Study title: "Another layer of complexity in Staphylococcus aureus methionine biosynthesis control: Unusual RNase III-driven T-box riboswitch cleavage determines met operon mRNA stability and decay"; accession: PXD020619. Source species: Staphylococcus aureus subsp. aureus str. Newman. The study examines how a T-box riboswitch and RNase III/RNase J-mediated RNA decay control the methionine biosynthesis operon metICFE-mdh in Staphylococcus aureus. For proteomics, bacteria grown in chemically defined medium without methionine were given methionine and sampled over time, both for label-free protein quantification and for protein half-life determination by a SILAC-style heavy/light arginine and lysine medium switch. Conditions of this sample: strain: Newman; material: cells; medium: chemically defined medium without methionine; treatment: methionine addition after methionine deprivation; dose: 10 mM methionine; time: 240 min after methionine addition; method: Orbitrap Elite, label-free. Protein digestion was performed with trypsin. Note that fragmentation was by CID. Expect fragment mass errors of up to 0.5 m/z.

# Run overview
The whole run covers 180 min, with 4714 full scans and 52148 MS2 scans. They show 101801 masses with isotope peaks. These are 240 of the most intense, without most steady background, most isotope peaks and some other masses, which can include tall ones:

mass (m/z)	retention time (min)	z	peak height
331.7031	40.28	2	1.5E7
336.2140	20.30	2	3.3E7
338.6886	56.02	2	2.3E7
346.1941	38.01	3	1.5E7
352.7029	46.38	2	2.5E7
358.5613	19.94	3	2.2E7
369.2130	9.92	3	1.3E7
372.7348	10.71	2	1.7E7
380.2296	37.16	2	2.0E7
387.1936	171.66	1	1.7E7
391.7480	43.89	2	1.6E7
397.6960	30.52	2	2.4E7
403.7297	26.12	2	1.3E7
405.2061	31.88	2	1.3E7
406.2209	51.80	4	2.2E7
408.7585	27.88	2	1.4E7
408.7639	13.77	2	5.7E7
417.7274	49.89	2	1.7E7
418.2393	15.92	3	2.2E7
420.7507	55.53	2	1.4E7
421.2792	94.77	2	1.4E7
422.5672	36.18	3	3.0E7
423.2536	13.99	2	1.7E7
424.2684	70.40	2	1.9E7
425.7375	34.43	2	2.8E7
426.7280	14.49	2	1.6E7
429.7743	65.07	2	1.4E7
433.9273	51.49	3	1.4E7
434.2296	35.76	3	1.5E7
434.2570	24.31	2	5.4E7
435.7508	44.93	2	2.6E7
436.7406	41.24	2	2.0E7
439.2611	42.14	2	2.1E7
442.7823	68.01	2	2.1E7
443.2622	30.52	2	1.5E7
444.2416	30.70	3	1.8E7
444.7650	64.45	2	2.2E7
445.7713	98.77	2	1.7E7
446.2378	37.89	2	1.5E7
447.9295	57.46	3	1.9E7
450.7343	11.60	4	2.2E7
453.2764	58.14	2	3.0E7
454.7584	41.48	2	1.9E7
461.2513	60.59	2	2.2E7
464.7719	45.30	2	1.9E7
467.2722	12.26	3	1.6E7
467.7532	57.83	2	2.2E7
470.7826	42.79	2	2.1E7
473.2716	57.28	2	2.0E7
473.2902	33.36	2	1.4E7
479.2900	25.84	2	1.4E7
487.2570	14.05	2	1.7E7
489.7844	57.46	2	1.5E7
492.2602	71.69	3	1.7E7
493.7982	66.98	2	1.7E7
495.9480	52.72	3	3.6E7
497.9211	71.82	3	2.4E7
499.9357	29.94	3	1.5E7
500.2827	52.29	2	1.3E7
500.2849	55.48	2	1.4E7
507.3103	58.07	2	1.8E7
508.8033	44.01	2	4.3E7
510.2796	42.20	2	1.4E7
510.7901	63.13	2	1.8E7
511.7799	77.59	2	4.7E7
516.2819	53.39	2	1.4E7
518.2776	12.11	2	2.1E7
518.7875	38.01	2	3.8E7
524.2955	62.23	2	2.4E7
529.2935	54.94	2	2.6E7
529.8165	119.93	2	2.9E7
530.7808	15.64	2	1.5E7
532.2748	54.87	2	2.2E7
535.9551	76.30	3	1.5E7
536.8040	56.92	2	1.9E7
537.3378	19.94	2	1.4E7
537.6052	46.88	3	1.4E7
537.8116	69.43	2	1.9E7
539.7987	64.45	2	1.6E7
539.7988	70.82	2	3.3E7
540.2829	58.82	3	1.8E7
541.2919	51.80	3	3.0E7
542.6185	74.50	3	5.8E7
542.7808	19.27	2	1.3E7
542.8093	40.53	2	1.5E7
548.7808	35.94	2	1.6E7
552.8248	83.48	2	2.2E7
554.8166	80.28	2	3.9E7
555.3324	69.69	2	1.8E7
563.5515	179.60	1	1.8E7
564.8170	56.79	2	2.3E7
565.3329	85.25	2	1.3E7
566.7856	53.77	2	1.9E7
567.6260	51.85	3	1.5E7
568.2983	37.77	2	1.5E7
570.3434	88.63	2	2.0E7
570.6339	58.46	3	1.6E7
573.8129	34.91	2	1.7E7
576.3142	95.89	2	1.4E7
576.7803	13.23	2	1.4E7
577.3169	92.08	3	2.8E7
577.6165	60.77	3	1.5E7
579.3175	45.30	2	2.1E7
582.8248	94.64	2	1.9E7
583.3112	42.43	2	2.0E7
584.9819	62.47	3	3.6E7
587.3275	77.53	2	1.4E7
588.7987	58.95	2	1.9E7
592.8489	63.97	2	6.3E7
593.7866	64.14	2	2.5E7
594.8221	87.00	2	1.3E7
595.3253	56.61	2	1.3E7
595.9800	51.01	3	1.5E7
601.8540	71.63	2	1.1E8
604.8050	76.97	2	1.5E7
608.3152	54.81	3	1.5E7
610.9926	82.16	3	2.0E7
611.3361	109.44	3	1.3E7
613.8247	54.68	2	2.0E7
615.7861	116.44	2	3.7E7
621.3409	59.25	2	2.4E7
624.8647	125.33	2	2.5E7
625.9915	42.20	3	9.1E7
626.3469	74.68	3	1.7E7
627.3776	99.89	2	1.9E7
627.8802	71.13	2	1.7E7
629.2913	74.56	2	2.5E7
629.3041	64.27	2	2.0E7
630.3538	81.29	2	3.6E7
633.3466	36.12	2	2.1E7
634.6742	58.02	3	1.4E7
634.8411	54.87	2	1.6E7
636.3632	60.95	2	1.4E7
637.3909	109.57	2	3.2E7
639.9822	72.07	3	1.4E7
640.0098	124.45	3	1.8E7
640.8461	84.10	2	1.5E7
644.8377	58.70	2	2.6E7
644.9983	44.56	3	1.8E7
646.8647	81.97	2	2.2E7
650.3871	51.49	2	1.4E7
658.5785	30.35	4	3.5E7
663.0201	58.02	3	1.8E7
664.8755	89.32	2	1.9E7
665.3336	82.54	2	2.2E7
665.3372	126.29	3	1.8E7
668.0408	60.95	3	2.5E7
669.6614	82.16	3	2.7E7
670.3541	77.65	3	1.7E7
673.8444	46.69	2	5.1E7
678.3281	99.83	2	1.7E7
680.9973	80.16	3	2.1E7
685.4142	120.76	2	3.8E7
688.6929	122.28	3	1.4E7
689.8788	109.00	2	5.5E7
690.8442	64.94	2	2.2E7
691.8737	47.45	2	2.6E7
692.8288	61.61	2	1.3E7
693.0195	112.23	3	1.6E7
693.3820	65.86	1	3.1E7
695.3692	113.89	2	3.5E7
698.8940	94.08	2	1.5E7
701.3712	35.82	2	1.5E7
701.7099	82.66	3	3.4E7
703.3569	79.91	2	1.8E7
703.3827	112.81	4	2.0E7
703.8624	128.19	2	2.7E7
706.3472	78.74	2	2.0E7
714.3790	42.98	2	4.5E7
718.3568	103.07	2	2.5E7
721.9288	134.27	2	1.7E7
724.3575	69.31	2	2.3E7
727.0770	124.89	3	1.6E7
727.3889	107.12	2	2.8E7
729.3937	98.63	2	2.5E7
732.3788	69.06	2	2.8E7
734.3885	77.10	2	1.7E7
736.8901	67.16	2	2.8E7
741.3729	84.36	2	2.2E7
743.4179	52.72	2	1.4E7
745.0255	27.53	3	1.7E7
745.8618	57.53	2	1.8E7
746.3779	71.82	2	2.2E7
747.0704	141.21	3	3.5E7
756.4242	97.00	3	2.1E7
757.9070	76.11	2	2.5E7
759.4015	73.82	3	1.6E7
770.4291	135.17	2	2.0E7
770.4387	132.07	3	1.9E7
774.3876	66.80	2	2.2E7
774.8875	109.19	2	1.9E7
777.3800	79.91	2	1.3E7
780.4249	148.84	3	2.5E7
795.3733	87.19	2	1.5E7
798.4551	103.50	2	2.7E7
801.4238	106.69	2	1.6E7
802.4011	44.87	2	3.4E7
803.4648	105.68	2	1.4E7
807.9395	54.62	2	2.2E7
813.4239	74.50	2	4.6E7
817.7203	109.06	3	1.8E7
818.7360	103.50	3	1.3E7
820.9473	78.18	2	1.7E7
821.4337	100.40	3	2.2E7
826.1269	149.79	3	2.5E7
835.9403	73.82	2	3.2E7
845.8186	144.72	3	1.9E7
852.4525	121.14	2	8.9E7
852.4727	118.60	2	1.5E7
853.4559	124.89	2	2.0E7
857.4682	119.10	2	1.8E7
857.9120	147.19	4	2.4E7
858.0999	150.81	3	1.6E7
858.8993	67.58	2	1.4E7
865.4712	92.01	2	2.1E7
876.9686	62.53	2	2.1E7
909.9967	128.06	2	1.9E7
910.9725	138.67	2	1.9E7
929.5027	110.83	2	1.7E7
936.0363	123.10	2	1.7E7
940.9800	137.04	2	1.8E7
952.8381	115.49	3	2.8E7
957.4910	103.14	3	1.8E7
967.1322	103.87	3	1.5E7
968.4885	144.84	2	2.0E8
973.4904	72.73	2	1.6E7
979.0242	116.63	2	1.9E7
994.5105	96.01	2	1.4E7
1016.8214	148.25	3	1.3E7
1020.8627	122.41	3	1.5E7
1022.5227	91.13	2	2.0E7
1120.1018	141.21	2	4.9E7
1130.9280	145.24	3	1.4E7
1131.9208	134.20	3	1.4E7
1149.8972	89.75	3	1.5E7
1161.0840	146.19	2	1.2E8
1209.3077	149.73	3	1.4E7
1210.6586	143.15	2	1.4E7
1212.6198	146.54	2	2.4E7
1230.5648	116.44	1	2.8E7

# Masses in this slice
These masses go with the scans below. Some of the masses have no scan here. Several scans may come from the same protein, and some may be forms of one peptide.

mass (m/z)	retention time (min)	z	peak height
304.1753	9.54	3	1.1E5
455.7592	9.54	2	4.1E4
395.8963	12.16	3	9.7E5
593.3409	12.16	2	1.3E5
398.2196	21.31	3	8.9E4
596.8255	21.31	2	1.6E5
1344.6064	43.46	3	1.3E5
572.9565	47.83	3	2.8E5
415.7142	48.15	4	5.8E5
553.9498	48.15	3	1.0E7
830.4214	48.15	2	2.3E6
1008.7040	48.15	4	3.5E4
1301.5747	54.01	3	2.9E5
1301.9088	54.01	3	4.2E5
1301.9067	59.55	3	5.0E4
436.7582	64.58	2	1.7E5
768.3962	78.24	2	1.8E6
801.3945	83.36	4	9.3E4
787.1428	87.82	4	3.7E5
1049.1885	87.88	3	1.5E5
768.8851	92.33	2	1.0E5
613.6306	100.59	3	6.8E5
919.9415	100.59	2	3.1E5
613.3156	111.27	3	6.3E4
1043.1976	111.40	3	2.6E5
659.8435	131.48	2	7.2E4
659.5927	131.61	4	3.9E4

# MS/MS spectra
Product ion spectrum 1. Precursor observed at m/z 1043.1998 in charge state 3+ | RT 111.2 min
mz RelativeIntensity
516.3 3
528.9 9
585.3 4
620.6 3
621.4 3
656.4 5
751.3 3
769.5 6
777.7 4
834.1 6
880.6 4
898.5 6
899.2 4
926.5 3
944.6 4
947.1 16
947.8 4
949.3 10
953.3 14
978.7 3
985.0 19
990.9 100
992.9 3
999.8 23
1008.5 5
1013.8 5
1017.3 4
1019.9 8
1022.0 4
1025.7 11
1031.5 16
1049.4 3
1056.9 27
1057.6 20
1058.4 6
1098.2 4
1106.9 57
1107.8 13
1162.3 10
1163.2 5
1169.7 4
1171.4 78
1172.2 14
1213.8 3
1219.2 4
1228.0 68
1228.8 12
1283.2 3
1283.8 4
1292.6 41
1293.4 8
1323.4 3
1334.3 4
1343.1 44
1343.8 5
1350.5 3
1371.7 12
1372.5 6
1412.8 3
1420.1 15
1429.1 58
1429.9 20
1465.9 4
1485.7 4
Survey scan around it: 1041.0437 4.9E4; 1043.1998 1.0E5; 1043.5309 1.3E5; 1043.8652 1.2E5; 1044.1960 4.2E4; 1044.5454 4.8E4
Assignments: 528.9 = y9++, 899.2 = y16++, 944.6 = b18++, 949.3 = y17++, 990.9 = y27+++, 999.8 = y18++, 1057.6 = y19++, 1106.9 = y20++, 1169.7 = y10+, 1171.4 = y21++, 1228.0 = y22++, 1292.6 = y23++, 1343.1 = y24++, 1371.7 = y25++, 1429.1 = y26++
Ranked matches:
1. ASLNGTELEVDTTEIQN[Deamidated]AALPNNKVESLR (0.35)
2. ASLNGTELEVDTTEIQ[Deamidated]NAALPNNKVESLR (0.20)
Localization is not certain.
From: UDP-N-acetylglucosamine 1-carboxyvinyltransferase 2 (murA2, P65456), if the peptide is right

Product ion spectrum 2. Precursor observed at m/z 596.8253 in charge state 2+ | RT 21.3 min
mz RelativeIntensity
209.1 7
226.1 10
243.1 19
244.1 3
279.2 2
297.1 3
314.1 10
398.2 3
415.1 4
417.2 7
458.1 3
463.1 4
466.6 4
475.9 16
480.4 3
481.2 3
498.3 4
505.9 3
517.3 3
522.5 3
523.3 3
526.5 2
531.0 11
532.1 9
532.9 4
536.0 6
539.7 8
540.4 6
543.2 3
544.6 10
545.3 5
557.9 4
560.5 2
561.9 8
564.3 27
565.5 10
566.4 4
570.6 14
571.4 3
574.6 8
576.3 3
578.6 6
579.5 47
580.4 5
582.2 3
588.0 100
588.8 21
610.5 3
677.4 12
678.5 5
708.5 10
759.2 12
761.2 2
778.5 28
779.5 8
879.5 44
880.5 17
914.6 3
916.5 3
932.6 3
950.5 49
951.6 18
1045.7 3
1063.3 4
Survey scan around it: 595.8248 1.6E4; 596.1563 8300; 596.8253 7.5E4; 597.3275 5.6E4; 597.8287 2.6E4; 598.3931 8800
Assignments: 226.1 = b2-NH3+, 243.1 = b2+, 297.1 = b3-NH3+, 314.1 = b3+, 398.2 = b4-NH3+, 417.2 = y3+, 475.9 = y8++, 498.3 = b5-H2O+, 531.0 = y9-H2O++, 564.3 = y4+, 565.5 = y4+ isotope, 588.0 = parent-H2O++, 588.8 = parent-NH3++, 677.4 = y5+, 678.5 = y5+ isotope, 778.5 = y6+, 779.5 = y6+ isotope, 879.5 = y7+, 880.5 = y7+ isotope, 932.6 = y8-H2O+, 950.5 = y8+, 951.6 = y8+ isotope
Ranked matches:
1. NQATTLFNKR (0.99)
From: Uncharacterized protein (NWMN_1727, A0A0H3K986)

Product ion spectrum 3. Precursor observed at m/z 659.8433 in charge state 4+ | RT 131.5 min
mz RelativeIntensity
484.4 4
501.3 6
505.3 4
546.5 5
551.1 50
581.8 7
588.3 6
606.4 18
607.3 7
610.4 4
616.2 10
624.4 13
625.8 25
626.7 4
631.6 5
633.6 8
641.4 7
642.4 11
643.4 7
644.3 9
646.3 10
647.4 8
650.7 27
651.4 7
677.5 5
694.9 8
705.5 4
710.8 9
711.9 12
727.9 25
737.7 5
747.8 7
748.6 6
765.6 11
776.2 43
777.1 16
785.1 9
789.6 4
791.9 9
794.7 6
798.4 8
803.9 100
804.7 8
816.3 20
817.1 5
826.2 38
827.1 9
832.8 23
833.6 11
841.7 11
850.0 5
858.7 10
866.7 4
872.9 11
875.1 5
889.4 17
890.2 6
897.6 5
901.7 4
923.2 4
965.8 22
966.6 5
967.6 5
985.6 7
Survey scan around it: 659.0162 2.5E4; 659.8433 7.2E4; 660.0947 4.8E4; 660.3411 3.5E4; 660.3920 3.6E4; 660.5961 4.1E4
Assignments: 501.3 = y4+, 551.1 = y14+++, 616.2 = y5+, 646.3 = y11++, 651.4 = b6-H2O+, 711.9 = y12++, 727.9 = y19+++, 765.6 = y20+++, 803.9 = y21+++, 816.3 = y7+, 817.1 = y7+ isotope, 826.2 = y14++, 841.7 = y22+++, 985.6 = b9+
Ranked matches:
1. LLDIVDKSTPMMEAFKEADNVLR with an M+1 precursor (0.99)
From: Cell division protein FtsZ (ftsZ, P0A031)

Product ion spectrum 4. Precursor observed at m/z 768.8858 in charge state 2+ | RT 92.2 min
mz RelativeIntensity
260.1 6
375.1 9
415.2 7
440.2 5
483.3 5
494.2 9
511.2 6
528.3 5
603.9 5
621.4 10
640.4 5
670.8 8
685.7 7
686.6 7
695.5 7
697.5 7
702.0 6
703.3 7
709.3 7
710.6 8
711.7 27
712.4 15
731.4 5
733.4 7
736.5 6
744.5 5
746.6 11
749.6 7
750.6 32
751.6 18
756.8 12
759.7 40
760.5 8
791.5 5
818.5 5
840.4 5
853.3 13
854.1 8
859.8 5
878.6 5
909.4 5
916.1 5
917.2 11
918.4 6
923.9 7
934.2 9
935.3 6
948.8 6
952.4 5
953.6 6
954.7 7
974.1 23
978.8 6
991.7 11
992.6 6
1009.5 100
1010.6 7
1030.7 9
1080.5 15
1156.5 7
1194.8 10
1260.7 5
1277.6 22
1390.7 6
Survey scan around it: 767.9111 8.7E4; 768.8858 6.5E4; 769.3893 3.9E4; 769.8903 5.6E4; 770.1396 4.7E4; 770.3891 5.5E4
Assignments: 260.1 = y2+, 375.1 = y3+, 440.2 = b4-NH3+, 511.2 = b5-NH3+, 528.3 = b5+, 621.4 = y5+, 712.4 = y12++, 731.4 = y6-H2O+, 749.6 = y6+, 759.7 = parent-H2O++, 1009.5 = y8+, 1010.6 = y8+ isotope, 1080.5 = y9+, 1194.8 = y10+, 1277.6 = b11+, 1390.7 = b12+
Ranked matches:
1. IN[Deamidated]NNAPYQFVDIK (0.70)
2. INN[Deamidated]NAPYQFVDIK (0.25)
Localization is not certain.
From: UDP-N-acetylglucosamine 1-carboxyvinyltransferase 2 (murA2, P65456)

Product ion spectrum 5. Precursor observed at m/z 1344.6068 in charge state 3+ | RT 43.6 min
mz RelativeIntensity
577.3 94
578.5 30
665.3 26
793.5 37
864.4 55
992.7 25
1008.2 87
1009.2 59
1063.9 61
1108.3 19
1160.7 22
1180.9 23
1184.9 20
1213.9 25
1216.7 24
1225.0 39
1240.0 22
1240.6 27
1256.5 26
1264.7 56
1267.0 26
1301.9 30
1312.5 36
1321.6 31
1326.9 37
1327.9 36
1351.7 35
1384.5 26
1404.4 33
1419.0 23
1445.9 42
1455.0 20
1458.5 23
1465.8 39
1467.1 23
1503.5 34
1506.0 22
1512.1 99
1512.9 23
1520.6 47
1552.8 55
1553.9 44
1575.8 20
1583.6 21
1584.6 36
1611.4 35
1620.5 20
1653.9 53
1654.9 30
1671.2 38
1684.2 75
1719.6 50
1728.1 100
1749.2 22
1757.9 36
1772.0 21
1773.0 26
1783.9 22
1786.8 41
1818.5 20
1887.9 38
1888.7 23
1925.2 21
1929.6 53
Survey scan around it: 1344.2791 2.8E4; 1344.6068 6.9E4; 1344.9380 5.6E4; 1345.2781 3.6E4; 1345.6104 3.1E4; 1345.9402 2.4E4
Assignments: 577.3 = y5+, 578.5 = y5+ isotope, 665.3 = b7+, 793.5 = y7+, 864.4 = y8+, 992.7 = y9+, 1008.2 = b21++, 1063.9 = y10+ or b22-H2O++, 1160.7 = y11-NH3+, 1180.9 = b24-H2O++, 1225.0 = y23++ or y36+++, 1240.0 = b25++, 1264.7 = y12+, 1351.7 = y13+, 1384.5 = b28++, 1512.1 = y29++ or b31-H2O++, 1520.6 = b31++, 1575.8 = b32-H2O++, 1583.6 = b17+, 1584.6 = b32++, 1620.5 = b33++, 1671.2 = b34++, 1684.2 = y33++, 1728.1 = b35++, 1749.2 = y34-H2O++ or y34-NH3++, 1757.9 = y34++, 1772.0 = b36++ or b19+, 1783.9 = y17-H2O+, 1929.6 = b39++
Ranked matches:
1. KSGSTGFGTSVNTSSNATSKDESFTSN[Deamidated]SSNAQATDSVSER (0.45)
2. KSGSTGFGTSVNTSSN[Deamidated]ATSKDESFTSNSSNAQATDSVSER (0.15)
3. KSGSTGFGTSVN[Deamidated]TSSNATSKDESFTSNSSNAQATDSVSER (0.10)
Localization is not certain.
From: Cell division protein FtsZ (ftsZ, P0A031), if the peptide is right

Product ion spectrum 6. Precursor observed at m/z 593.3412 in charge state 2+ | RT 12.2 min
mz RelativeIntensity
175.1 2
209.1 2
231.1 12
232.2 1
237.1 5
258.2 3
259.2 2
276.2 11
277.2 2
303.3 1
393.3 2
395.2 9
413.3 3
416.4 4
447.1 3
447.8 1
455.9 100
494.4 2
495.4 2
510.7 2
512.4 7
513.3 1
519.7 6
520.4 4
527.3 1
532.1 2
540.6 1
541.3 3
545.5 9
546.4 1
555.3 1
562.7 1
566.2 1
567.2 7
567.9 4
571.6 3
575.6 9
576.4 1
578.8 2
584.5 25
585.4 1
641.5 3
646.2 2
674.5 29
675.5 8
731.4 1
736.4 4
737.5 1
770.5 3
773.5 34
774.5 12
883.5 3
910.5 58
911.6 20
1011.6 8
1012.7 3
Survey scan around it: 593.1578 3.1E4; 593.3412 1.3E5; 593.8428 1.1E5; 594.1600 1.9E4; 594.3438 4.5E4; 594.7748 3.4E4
Assignments: 175.1 = y1+, 258.2 = b2-H2O+, 276.2 = b2+, 303.3 = y2+, 395.2 = b3-H2O+, 413.3 = b3+, 416.4 = y3+, 455.9 = y7++, 495.4 = b4-NH3+, 512.4 = b4+, 513.3 = b4+ isotope, 545.5 = y4+, 546.4 = y4+ isotope, 584.5 = parent-H2O++, 641.5 = b5+, 674.5 = y5+, 675.5 = y5+ isotope, 770.5 = b6+, 773.5 = y6+, 774.5 = y6+ isotope, 883.5 = b7+, 910.5 = y7+, 911.6 = y7+ isotope, 1011.6 = b8+, 1012.7 = b8+ isotope
Ranked matches:
1. FKHVEELKR (0.99)
From: UDP-N-acetylglucosamine 1-carboxyvinyltransferase 2 (murA2, P65456)

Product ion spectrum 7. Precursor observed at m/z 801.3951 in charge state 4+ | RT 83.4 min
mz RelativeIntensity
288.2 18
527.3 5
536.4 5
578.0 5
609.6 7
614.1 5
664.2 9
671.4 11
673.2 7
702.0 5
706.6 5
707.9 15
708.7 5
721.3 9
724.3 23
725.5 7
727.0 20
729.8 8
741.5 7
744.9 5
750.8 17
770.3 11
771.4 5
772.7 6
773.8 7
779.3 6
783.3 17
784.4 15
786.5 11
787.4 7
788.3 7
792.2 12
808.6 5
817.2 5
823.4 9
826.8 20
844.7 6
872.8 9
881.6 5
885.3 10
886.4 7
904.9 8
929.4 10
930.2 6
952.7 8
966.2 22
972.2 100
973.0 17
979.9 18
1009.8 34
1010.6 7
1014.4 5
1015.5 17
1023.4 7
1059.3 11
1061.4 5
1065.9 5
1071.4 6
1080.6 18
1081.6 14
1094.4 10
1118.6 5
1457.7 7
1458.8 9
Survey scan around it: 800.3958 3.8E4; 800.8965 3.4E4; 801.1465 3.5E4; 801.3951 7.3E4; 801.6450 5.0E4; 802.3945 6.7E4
Assignments: 288.2 = y2+, 527.3 = b5-NH3+, 609.6 = y11++, 673.2 = b6+, 724.3 = y6+, 725.5 = y6+ isotope, 808.6 = y15++, 823.4 = y7+, 872.8 = y16++, 929.4 = y17++, 979.9 = y18++, 1015.5 = y19++, 1023.4 = y9+, 1080.6 = y10+, 1081.6 = y10+ isotope, 1094.4 = y21++
Ranked matches:
1. [Carbamidomethyl]-MGANIEVDEGTATIKPSTLHGAEVYASDLR (0.40)
2. M[Carbamidomethyl]GANIEVDEGTATIKPSTLHGAEVYASDLR (0.15)
3. MGANIE[Carbamidomethyl]VDEGTATIKPSTLHGAEVYASDLR (0.05)
Localization is not certain.
From: UDP-N-acetylglucosamine 1-carboxyvinyltransferase 2 (murA2, P65456), if the peptide is right

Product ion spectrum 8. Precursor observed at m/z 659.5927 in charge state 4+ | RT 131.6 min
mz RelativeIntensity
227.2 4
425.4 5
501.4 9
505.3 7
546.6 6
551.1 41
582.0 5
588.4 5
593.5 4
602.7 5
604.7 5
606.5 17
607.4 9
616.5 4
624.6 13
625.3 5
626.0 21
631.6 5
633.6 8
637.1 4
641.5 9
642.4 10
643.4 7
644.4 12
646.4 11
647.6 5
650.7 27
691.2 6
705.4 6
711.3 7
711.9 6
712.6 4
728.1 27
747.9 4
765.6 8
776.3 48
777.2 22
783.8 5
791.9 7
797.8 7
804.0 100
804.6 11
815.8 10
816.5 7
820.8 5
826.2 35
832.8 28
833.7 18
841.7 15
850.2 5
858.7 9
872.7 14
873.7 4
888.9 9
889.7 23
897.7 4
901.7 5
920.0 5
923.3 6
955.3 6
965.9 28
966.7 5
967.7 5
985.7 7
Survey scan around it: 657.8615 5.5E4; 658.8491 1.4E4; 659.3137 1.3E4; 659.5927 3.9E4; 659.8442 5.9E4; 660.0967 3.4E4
Assignments: 227.2 = b2+, 501.4 = y4+, 551.1 = y14+++, 616.5 = y5+, 641.5 = a6+, 646.4 = y11++, 711.9 = y12++, 765.6 = y20+++, 804.0 = y21+++, 816.5 = y7+, 826.2 = y14++, 841.7 = y22+++, 920.0 = y16++, 965.9 = b17-H2O++, 985.7 = b9+
Ranked matches:
1. LLDIVDKSTPMMEAFKEADNVLR (0.99)
From: Cell division protein FtsZ (ftsZ, P0A031)

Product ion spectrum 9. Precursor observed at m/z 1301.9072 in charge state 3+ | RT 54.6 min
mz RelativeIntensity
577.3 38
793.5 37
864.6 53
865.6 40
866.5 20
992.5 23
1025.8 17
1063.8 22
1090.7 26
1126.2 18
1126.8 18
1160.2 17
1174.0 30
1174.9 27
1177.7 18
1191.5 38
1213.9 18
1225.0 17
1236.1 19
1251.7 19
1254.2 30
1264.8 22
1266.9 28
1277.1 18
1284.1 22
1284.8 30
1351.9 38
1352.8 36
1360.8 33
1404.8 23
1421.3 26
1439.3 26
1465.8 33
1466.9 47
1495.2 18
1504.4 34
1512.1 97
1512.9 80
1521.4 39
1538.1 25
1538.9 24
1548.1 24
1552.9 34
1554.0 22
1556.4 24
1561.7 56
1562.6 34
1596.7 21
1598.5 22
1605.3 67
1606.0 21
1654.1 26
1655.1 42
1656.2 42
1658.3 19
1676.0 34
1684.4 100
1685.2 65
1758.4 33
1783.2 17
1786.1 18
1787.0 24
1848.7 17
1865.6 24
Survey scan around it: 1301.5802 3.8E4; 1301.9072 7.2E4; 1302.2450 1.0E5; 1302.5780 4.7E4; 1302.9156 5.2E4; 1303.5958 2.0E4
Assignments: 577.3 = y5+, 793.5 = y7+, 864.6 = y8+, 992.5 = y9+, 1063.8 = y10+, 1126.2 = b23++, 1174.0 = y22++, 1177.7 = y11+, 1191.5 = y35+++, 1225.0 = y36+++ or y23++, 1254.2 = y37+++, 1264.8 = y12+, 1277.1 = b26++, 1351.9 = y13+, 1352.8 = y13+ isotope, 1404.8 = y27++, 1421.3 = b29++, 1465.8 = y14+, 1512.1 = y29++ or b31-H2O++, 1552.9 = y15+, 1554.0 = y15+ isotope, 1556.4 = b32++, 1561.7 = y30++, 1605.3 = y31++, 1684.4 = y33++, 1865.6 = b38++
Ranked matches:
1. SGSTGFGTSVNTSSN[Deamidated]ATSKDESFTSNSSNAQATDSVSER (0.45)
2. SGSTGFGTSVN[Deamidated]TSSNATSKDESFTSNSSNAQATDSVSER (0.25)
3. SGSTGFGTSVNTSSNATSKDESFTSN[Deamidated]SSNAQATDSVSER (0.10)
Localization is not certain.
From: Cell division protein FtsZ (ftsZ, P0A031)

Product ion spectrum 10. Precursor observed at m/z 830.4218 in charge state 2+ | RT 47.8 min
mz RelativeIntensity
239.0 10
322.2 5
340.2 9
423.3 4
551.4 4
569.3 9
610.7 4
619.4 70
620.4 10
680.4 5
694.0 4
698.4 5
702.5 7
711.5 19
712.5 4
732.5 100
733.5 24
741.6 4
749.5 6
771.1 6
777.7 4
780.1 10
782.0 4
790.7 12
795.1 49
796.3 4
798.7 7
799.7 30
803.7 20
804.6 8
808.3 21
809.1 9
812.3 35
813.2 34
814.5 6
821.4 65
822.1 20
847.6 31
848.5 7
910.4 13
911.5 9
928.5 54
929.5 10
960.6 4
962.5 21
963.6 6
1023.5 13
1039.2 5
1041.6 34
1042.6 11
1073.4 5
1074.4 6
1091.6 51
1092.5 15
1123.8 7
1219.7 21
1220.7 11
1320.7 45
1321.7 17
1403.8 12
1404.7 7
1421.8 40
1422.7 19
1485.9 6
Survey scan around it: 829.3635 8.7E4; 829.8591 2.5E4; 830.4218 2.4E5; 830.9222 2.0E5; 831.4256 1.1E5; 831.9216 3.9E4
Assignments: 239.0 = b2+, 322.2 = b3-H2O+, 340.2 = b3+, 423.3 = b4-H2O+, 551.4 = b5-H2O+, 569.3 = b5+, 619.4 = y5+, 620.4 = y5+ isotope, 680.4 = b6-H2O+, 698.4 = b6+, 702.5 = y12-H2O++, 711.5 = y12++, 732.5 = y6+, 733.5 = y6+ isotope, 780.1 = y13++, 821.4 = parent-H2O++, 847.6 = y7+, 848.5 = y7+ isotope, 910.4 = b8-H2O+, 911.5 = b8-H2O+ isotope, 928.5 = b8+, 929.5 = b8+ isotope, 962.5 = y8+, 963.6 = y8+ isotope, 1023.5 = b9-H2O+, 1041.6 = b9+, 1042.6 = b9+ isotope, 1073.4 = y9-H2O+, 1091.6 = y9+, 1092.5 = y9+ isotope, 1219.7 = y10+, 1220.7 = y10+ isotope, 1320.7 = y11+, 1321.7 = y11+ isotope, 1403.8 = y12-H2O+, 1421.8 = y12+, 1422.7 = y12+ isotope, 1485.9 = b13+
Ranked matches:
1. THTTKEDDIPSFIR (0.99)
From: Cell division protein FtsZ (ftsZ, P0A031)

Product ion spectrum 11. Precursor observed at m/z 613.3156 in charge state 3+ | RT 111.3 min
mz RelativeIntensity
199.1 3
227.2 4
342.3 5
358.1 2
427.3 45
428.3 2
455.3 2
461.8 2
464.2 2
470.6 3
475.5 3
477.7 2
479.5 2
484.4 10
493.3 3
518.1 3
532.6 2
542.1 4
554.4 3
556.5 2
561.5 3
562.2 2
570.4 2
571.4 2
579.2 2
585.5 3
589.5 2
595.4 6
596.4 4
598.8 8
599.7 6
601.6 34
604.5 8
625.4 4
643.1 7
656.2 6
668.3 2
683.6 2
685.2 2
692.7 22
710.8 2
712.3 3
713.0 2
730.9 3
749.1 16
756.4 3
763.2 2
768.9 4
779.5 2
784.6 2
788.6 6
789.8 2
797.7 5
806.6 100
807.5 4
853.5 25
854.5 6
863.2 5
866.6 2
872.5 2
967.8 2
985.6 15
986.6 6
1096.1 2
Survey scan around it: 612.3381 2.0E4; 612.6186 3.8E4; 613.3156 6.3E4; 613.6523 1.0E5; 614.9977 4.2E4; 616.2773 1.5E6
Assignments: 227.2 = b2+, 342.3 = b3+, 427.3 = y7++ or a4+, 455.3 = b4+, 477.7 = y8++, 484.4 = b9-H2O++, 493.3 = b9++, 554.4 = b5+, 585.5 = y10++, 598.8 = b11-H2O++ or b11-NH3++, 625.4 = y5+, 643.1 = y11++, 692.7 = y12++, 749.1 = y13++, 756.4 = y6+, 806.6 = y14++, 853.5 = y7+, 854.5 = y7+ isotope, 863.2 = y15++, 985.6 = b9+, 986.6 = b9+ isotope
Ranked matches:
1. LLDIVDKSTPMMEAFK (0.90)
From: Cell division protein FtsZ (ftsZ, P0A031)

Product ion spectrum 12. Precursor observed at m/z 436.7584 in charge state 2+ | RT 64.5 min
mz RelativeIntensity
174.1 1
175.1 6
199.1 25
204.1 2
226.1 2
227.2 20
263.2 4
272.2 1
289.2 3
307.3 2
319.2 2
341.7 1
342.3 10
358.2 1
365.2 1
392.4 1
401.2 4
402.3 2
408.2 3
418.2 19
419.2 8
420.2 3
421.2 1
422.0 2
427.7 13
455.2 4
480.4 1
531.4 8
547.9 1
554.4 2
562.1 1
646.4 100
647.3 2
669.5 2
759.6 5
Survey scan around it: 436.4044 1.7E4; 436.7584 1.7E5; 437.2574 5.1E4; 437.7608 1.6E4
Assignments: no ion series assigned
Ranked matches: no reliable match

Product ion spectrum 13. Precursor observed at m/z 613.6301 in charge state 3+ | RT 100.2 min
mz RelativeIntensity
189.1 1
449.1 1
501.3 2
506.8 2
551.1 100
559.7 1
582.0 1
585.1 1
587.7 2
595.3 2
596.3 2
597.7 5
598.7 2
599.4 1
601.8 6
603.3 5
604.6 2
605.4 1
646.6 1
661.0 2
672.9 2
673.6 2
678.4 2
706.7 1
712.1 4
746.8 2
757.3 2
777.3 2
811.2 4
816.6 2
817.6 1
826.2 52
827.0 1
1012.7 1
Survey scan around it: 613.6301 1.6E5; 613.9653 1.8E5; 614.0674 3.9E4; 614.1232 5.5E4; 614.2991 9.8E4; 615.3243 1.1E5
Against scan 8, the neutral mass is about 796.47 Da lighter. The peaks in common include scan 8's y4+, y12++, y14++ and y14+++.
Assignments: 501.3 = y4+, 551.1 = y14+++, 603.3 = b11-H2O++, 712.1 = y12++, 777.3 = y13++, 826.2 = y14++
Ranked matches:
1. STPMMEAFKEADNVLR (0.90)
From: Cell division protein FtsZ (ftsZ, P0A031)

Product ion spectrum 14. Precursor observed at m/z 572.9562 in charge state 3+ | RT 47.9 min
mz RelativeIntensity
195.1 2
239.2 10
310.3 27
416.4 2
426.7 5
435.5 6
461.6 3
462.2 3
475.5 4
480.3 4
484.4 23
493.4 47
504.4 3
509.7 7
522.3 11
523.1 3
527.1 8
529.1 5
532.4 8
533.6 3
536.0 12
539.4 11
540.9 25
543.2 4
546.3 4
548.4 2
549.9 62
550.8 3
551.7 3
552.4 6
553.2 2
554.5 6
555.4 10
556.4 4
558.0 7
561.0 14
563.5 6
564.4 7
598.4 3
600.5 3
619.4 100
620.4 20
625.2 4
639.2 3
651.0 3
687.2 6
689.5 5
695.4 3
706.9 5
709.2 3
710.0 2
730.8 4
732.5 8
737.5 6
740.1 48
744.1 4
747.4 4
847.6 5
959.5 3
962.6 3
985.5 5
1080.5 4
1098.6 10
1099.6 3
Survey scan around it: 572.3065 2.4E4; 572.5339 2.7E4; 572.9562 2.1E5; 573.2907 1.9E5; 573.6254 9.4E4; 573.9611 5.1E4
Compared with scan 10, this peptide measures about 57.02 Da heavier. The peaks in common include scan 10's b2+, y5+, y6+, y7+ and y8+. Moved by the same mass, divided by the ion's charge: scan 10's b8+ to 985.5, b9+ to 1098.6, y12++ to 740.1.
Assignments: 239.2 = b2+, 310.3 = y5++, 484.4 = b8-H2O++, 493.4 = b8++, 504.4 = y4-H2O+, 522.3 = y4+, 523.1 = y4+ isotope, 539.4 = y13+++, 540.9 = b9-H2O++, 546.3 = y9++, 549.9 = b9++, 619.4 = y5+, 620.4 = y5+ isotope, 689.5 = y11++, 732.5 = y6+, 737.5 = b6-H2O+, 740.1 = y12++, 847.6 = y7+, 962.6 = y8+, 985.5 = b8+, 1080.5 = b9-H2O+, 1098.6 = b9+, 1099.6 = b9+ isotope
Ranked matches:
1. THTTK[Carbamidomethyl]EDDIPSFIR (0.65)
2. THTTKE[Carbamidomethyl]DDIPSFIR (0.15)
Localization is not certain.
From: Cell division protein FtsZ (ftsZ, P0A031), if the peptide is right

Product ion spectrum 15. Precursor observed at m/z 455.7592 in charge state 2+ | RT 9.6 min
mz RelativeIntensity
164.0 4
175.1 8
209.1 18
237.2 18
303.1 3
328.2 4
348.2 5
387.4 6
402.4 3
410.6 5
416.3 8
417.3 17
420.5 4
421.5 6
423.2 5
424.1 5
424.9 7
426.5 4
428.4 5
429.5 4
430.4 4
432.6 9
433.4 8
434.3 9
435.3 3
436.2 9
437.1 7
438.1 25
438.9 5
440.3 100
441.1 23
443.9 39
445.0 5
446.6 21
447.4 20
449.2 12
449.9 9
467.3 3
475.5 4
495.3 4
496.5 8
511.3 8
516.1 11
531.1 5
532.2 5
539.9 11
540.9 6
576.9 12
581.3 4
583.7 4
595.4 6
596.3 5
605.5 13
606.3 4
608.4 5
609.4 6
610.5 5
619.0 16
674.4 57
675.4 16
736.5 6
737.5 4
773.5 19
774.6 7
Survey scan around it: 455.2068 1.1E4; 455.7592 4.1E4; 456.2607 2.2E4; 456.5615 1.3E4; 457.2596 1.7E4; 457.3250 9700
Compared with scan 6, the neutral mass is about 275.16 Da lighter. The peaks in common include scan 6's y1+, y2+, y3+, y5+ and y6+. Moved by the same mass: that scan's b4+ to 237.2 (b2+ here), b6+ to 495.3 (b4+ here), b7+ to 608.4 (b5+ here), b8+ to 736.5 (b6+ here).
Assignments: 175.1 = y1+, 209.1 = a2+, 237.2 = b2+, 303.1 = y2+, 348.2 = b3-H2O+, 416.3 = y3+, 446.6 = parent-H2O++, 495.3 = b4+, 608.4 = b5+, 674.4 = y5+, 675.4 = y5+ isotope, 736.5 = b6+, 773.5 = y6+, 774.6 = y6+ isotope
Ranked matches:
1. HVEELKR (0.90)
From: UDP-N-acetylglucosamine 1-carboxyvinyltransferase 2 (murA2, P65456)

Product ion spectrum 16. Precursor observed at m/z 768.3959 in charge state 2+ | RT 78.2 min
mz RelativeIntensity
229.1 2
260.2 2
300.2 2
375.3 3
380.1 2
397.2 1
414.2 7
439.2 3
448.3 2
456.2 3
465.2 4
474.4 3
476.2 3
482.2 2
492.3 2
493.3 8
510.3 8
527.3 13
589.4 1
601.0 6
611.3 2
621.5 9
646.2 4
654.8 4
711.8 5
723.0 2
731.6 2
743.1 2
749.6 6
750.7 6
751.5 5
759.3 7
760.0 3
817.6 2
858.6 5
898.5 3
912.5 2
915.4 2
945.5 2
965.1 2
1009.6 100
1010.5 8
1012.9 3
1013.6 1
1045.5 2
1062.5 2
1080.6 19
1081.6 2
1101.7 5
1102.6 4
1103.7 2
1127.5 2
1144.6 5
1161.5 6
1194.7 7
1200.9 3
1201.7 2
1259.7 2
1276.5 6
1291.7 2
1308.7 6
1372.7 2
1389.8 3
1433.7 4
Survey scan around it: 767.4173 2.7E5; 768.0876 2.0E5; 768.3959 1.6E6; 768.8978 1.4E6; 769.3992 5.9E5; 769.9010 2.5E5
Assignments: 260.2 = y2+, 375.3 = y3+, 439.2 = b4-NH3+, 456.2 = b4+, 474.4 = y4+, 510.3 = b5-NH3+, 527.3 = b5+, 621.5 = y5+, 654.8 = y11++, 711.8 = y12++, 749.6 = y6+, 898.5 = b8-NH3+, 915.4 = b8+, 1009.6 = y8+, 1010.5 = y8+ isotope, 1045.5 = b9-NH3+, 1080.6 = y9+, 1081.6 = y9+ isotope, 1144.6 = b10-NH3+, 1161.5 = b10+, 1194.7 = y10+, 1259.7 = b11-NH3+, 1276.5 = b11+, 1308.7 = y11+, 1372.7 = b12-NH3+, 1389.8 = b12+
Ranked matches:
1. INNNAPYQFVDIK (0.99)
From: UDP-N-acetylglucosamine 1-carboxyvinyltransferase 2 (murA2, P65456)

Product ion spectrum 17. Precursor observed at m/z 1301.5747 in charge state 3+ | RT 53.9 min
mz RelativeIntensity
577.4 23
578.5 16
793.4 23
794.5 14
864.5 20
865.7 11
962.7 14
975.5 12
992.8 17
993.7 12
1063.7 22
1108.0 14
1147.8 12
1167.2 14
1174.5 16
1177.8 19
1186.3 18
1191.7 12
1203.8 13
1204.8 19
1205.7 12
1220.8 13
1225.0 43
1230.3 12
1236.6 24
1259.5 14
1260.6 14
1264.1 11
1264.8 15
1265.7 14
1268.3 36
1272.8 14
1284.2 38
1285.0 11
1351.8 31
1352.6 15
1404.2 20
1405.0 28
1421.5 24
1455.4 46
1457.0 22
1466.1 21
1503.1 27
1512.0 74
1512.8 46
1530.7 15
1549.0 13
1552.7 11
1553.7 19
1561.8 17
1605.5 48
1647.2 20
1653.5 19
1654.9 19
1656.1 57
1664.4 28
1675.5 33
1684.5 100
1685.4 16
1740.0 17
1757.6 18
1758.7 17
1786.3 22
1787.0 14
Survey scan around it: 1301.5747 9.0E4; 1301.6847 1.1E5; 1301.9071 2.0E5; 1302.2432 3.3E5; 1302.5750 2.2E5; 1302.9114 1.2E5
Assignments: 577.4 = y5+, 793.4 = y7+, 794.5 = y7+ isotope, 864.5 = y8+, 865.7 = y8+ isotope, 975.5 = y9-NH3+, 992.8 = y9+, 993.7 = y9+ isotope, 1063.7 = y10+, 1167.2 = b24-H2O++, 1174.5 = y22++, 1177.8 = y11+, 1225.0 = y23++ or y36+++, 1264.8 = y12+, 1265.7 = y12+ isotope, 1351.8 = y13+, 1404.2 = y27++, 1512.0 = y29++, 1552.7 = y15+, 1757.6 = y34++
Ranked matches:
1. SGSTGFGTSVNTSSNATSKDESFTSNSSNAQATDSVSER (0.90)
From: Cell division protein FtsZ (ftsZ, P0A031)

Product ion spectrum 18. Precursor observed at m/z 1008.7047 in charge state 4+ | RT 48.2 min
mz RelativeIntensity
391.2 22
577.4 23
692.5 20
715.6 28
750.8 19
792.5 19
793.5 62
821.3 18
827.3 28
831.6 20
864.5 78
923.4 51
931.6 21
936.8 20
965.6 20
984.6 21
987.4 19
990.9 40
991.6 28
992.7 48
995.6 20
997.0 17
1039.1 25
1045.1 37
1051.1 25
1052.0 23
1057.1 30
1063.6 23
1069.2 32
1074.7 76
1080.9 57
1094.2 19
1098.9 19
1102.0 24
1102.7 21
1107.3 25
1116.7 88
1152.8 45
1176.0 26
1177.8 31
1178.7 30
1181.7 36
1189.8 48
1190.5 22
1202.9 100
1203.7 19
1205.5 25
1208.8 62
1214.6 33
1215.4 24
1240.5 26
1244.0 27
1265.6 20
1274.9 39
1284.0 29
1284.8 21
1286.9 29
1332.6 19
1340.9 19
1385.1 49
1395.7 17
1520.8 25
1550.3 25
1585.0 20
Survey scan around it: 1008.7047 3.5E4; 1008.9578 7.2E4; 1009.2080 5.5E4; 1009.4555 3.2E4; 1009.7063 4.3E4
Assignments: 391.2 = y3+, 577.4 = y5+, 692.5 = y6+, 793.5 = y7+, 864.5 = y8+, 936.8 = y27+++, 990.9 = b30+++, 991.6 = b11-H2O+, 992.7 = y9+, 1057.1 = b32+++, 1063.6 = y10+, 1080.9 = b33+++, 1116.7 = b23++, 1152.8 = b35+++, 1177.8 = y11+, 1240.5 = b25++, 1244.0 = b38+++, 1284.0 = b26++, 1286.9 = b39+++, 1385.1 = b28++, 1520.8 = b31++, 1585.0 = b32++ or b17+
Ranked matches:
1. KSGSTGFGTSVN[Deamidated]TSSNATSKDESFTSNSSNAQATDSVSER (0.30)
2. KSGSTGFGTSVNTSSN[Deamidated]ATSKDESFTSNSSNAQATDSVSER (0.30)
3. KSGSTGFGTSVNTSSNATSKDESFTSNSSN[Deamidated]AQATDSVSER (0.10)
4. KSGSTGFGTSVNTSSNATSKDESFTSNSSNAQATDSVSER with an M+1 precursor (0.10)
From: Cell division protein FtsZ (ftsZ, P0A031), if the peptide is right

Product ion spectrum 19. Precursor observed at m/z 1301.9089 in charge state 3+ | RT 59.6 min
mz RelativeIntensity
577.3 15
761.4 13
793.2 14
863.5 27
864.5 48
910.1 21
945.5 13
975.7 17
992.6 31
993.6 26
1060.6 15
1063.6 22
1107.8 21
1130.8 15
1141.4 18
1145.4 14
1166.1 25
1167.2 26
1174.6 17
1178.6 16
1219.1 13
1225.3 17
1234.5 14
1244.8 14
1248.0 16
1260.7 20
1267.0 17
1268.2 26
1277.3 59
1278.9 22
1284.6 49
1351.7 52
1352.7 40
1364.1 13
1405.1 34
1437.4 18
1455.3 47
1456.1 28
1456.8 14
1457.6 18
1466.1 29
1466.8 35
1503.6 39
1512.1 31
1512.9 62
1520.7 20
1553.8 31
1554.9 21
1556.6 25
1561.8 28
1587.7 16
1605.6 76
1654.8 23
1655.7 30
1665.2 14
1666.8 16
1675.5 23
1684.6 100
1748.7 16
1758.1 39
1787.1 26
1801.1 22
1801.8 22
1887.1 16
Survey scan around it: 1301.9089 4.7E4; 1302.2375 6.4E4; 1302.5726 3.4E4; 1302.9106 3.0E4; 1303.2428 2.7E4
Against scan 17, the neutral mass is about 1.00 Da heavier. Recurring here: that scan's y5+, y8+, y9+, y10+, y22++, y29++ and y34++.
Assignments: 577.3 = y5+, 863.5 = b10-H2O+, 864.5 = y8+, 975.7 = y9-NH3+, 992.6 = y9+, 1063.6 = y10+, 1167.2 = b24-H2O++, 1174.6 = y22++, 1178.6 = y11+, 1225.3 = y23++ or y36+++, 1260.7 = y24++, 1352.7 = y13+, 1364.1 = b28++, 1405.1 = y27++, 1455.3 = y28++, 1466.8 = y14+, 1512.1 = y29++, 1520.7 = b31++, 1553.8 = y15+, 1554.9 = y15+ isotope, 1556.6 = b32++ or b17+, 1561.8 = y30++, 1605.6 = y31++, 1654.8 = y16+, 1675.5 = y33-H2O++, 1684.6 = y33++, 1758.1 = y34++, 1801.1 = b37++
Ranked matches:
1. SGSTGFGTSVNTSSNATSKDESFTSNSSN[Deamidated]AQATDSVSER (0.55)
2. SGSTGFGTSVNTSSNATSKDESFTSN[Deamidated]SSNAQATDSVSER (0.20)
3. SGSTGFGTSVNTSSNATSKDESFTSNSSNAQ[Deamidated]ATDSVSER (0.10)
Localization is not certain.
From: Cell division protein FtsZ (ftsZ, P0A031)

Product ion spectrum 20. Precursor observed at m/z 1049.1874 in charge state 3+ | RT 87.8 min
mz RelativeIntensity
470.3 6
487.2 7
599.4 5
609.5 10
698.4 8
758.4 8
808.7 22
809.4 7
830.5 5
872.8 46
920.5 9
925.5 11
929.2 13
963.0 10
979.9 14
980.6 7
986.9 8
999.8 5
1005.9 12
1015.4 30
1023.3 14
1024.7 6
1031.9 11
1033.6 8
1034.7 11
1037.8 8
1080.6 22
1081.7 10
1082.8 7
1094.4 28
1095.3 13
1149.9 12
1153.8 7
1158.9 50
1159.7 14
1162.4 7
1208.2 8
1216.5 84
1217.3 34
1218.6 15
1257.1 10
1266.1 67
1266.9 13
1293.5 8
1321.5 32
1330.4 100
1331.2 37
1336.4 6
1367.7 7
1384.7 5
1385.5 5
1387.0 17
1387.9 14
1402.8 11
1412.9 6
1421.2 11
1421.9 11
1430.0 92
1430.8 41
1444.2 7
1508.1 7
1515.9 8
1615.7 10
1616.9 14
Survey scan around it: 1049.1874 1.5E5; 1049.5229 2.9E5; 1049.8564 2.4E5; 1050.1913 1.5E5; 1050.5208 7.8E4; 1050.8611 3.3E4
Assignments: 487.2 = b5+, 808.7 = y15++, 872.8 = y16++, 929.2 = y17++, 963.0 = y27+++, 979.9 = y18++, 1005.9 = y19-H2O++ or y29+++, 1015.4 = y19++, 1023.3 = y9+, 1033.6 = b20++, 1080.6 = y10+, 1081.7 = y10+ isotope, 1094.4 = y21++, 1158.9 = y22++, 1162.4 = b23++, 1216.5 = y23++, 1266.1 = y24++, 1293.5 = b25++, 1330.4 = y12+ or y25++, 1385.5 = b14-NH3+, 1387.0 = y26++, 1421.2 = b28-NH3++ or b28-H2O++, 1430.0 = b28++, 1508.1 = y29++, 1615.7 = y15+
Ranked matches:
1. MGANIEVDEGTATIKPSTLHGAEVYASDLR (0.99)
From: UDP-N-acetylglucosamine 1-carboxyvinyltransferase 2 (murA2, P65456)

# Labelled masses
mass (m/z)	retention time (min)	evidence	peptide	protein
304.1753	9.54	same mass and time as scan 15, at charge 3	HVEELKR	murA2
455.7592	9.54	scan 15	HVEELKR	murA2
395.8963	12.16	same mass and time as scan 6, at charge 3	FKHVEELKR	murA2
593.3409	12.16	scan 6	FKHVEELKR	murA2
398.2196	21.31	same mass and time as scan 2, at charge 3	NQATTLFNKR	Uncharacterized protein (A0A0H3K986)
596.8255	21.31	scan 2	NQATTLFNKR	Uncharacterized protein (A0A0H3K986)
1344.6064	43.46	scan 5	KSGSTGFGTSVNTSSNATSKDESFTSN[Deamidated]SSNAQATDSVSER (only a guess)	ftsZ, if the peptide is right
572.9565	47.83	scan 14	THTTK[Carbamidomethyl]EDDIPSFIR (uncertain)	ftsZ, if the peptide is right
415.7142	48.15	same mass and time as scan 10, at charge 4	THTTKEDDIPSFIR	ftsZ
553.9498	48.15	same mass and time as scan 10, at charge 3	THTTKEDDIPSFIR	ftsZ
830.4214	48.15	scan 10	THTTKEDDIPSFIR	ftsZ
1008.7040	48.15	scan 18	KSGSTGFGTSVN[Deamidated]TSSNATSKDESFTSNSSNAQATDSVSER (only a guess)	ftsZ, if the peptide is right
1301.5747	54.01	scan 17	SGSTGFGTSVNTSSNATSKDESFTSNSSNAQATDSVSER	ftsZ
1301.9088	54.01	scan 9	SGSTGFGTSVNTSSN[Deamidated]ATSKDESFTSNSSNAQATDSVSER (site uncertain)	ftsZ
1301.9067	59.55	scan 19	SGSTGFGTSVNTSSNATSKDESFTSNSSN[Deamidated]AQATDSVSER (site uncertain)	ftsZ
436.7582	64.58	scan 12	unknown	-
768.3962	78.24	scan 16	INNNAPYQFVDIK	murA2
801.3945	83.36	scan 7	[Carbamidomethyl]-MGANIEVDEGTATIKPSTLHGAEVYASDLR (only a guess)	murA2, if the peptide is right
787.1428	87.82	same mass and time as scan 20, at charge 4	MGANIEVDEGTATIKPSTLHGAEVYASDLR	murA2
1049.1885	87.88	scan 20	MGANIEVDEGTATIKPSTLHGAEVYASDLR	murA2
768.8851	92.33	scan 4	IN[Deamidated]NNAPYQFVDIK (site uncertain)	murA2
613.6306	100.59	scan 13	STPMMEAFKEADNVLR	ftsZ
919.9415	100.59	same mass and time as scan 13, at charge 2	STPMMEAFKEADNVLR	ftsZ
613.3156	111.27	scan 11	LLDIVDKSTPMMEAFK	ftsZ
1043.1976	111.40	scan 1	ASLNGTELEVDTTEIQN[Deamidated]AALPNNKVESLR (only a guess)	murA2, if the peptide is right
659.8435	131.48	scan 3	LLDIVDKSTPMMEAFKEADNVLR with an M+1 precursor	ftsZ
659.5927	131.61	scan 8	LLDIVDKSTPMMEAFKEADNVLR	ftsZ

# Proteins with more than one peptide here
- Scans 3, 8, 9, 10, 11, 13, 17 and 19: 5 peptides of Cell division protein FtsZ (ftsZ, P0A031). These scans cover residues 169-191 and 326-378 of its 390 residues. Scans 5, 14 and 18 may belong here too.
- Scans 4, 6, 15, 16 and 20: 4 peptides of UDP-N-acetylglucosamine 1-carboxyvinyltransferase 2 (murA2, P65456). These scans cover residues 285-297 and 334-372 of its 419 residues. Scans 1 and 7 may belong here too.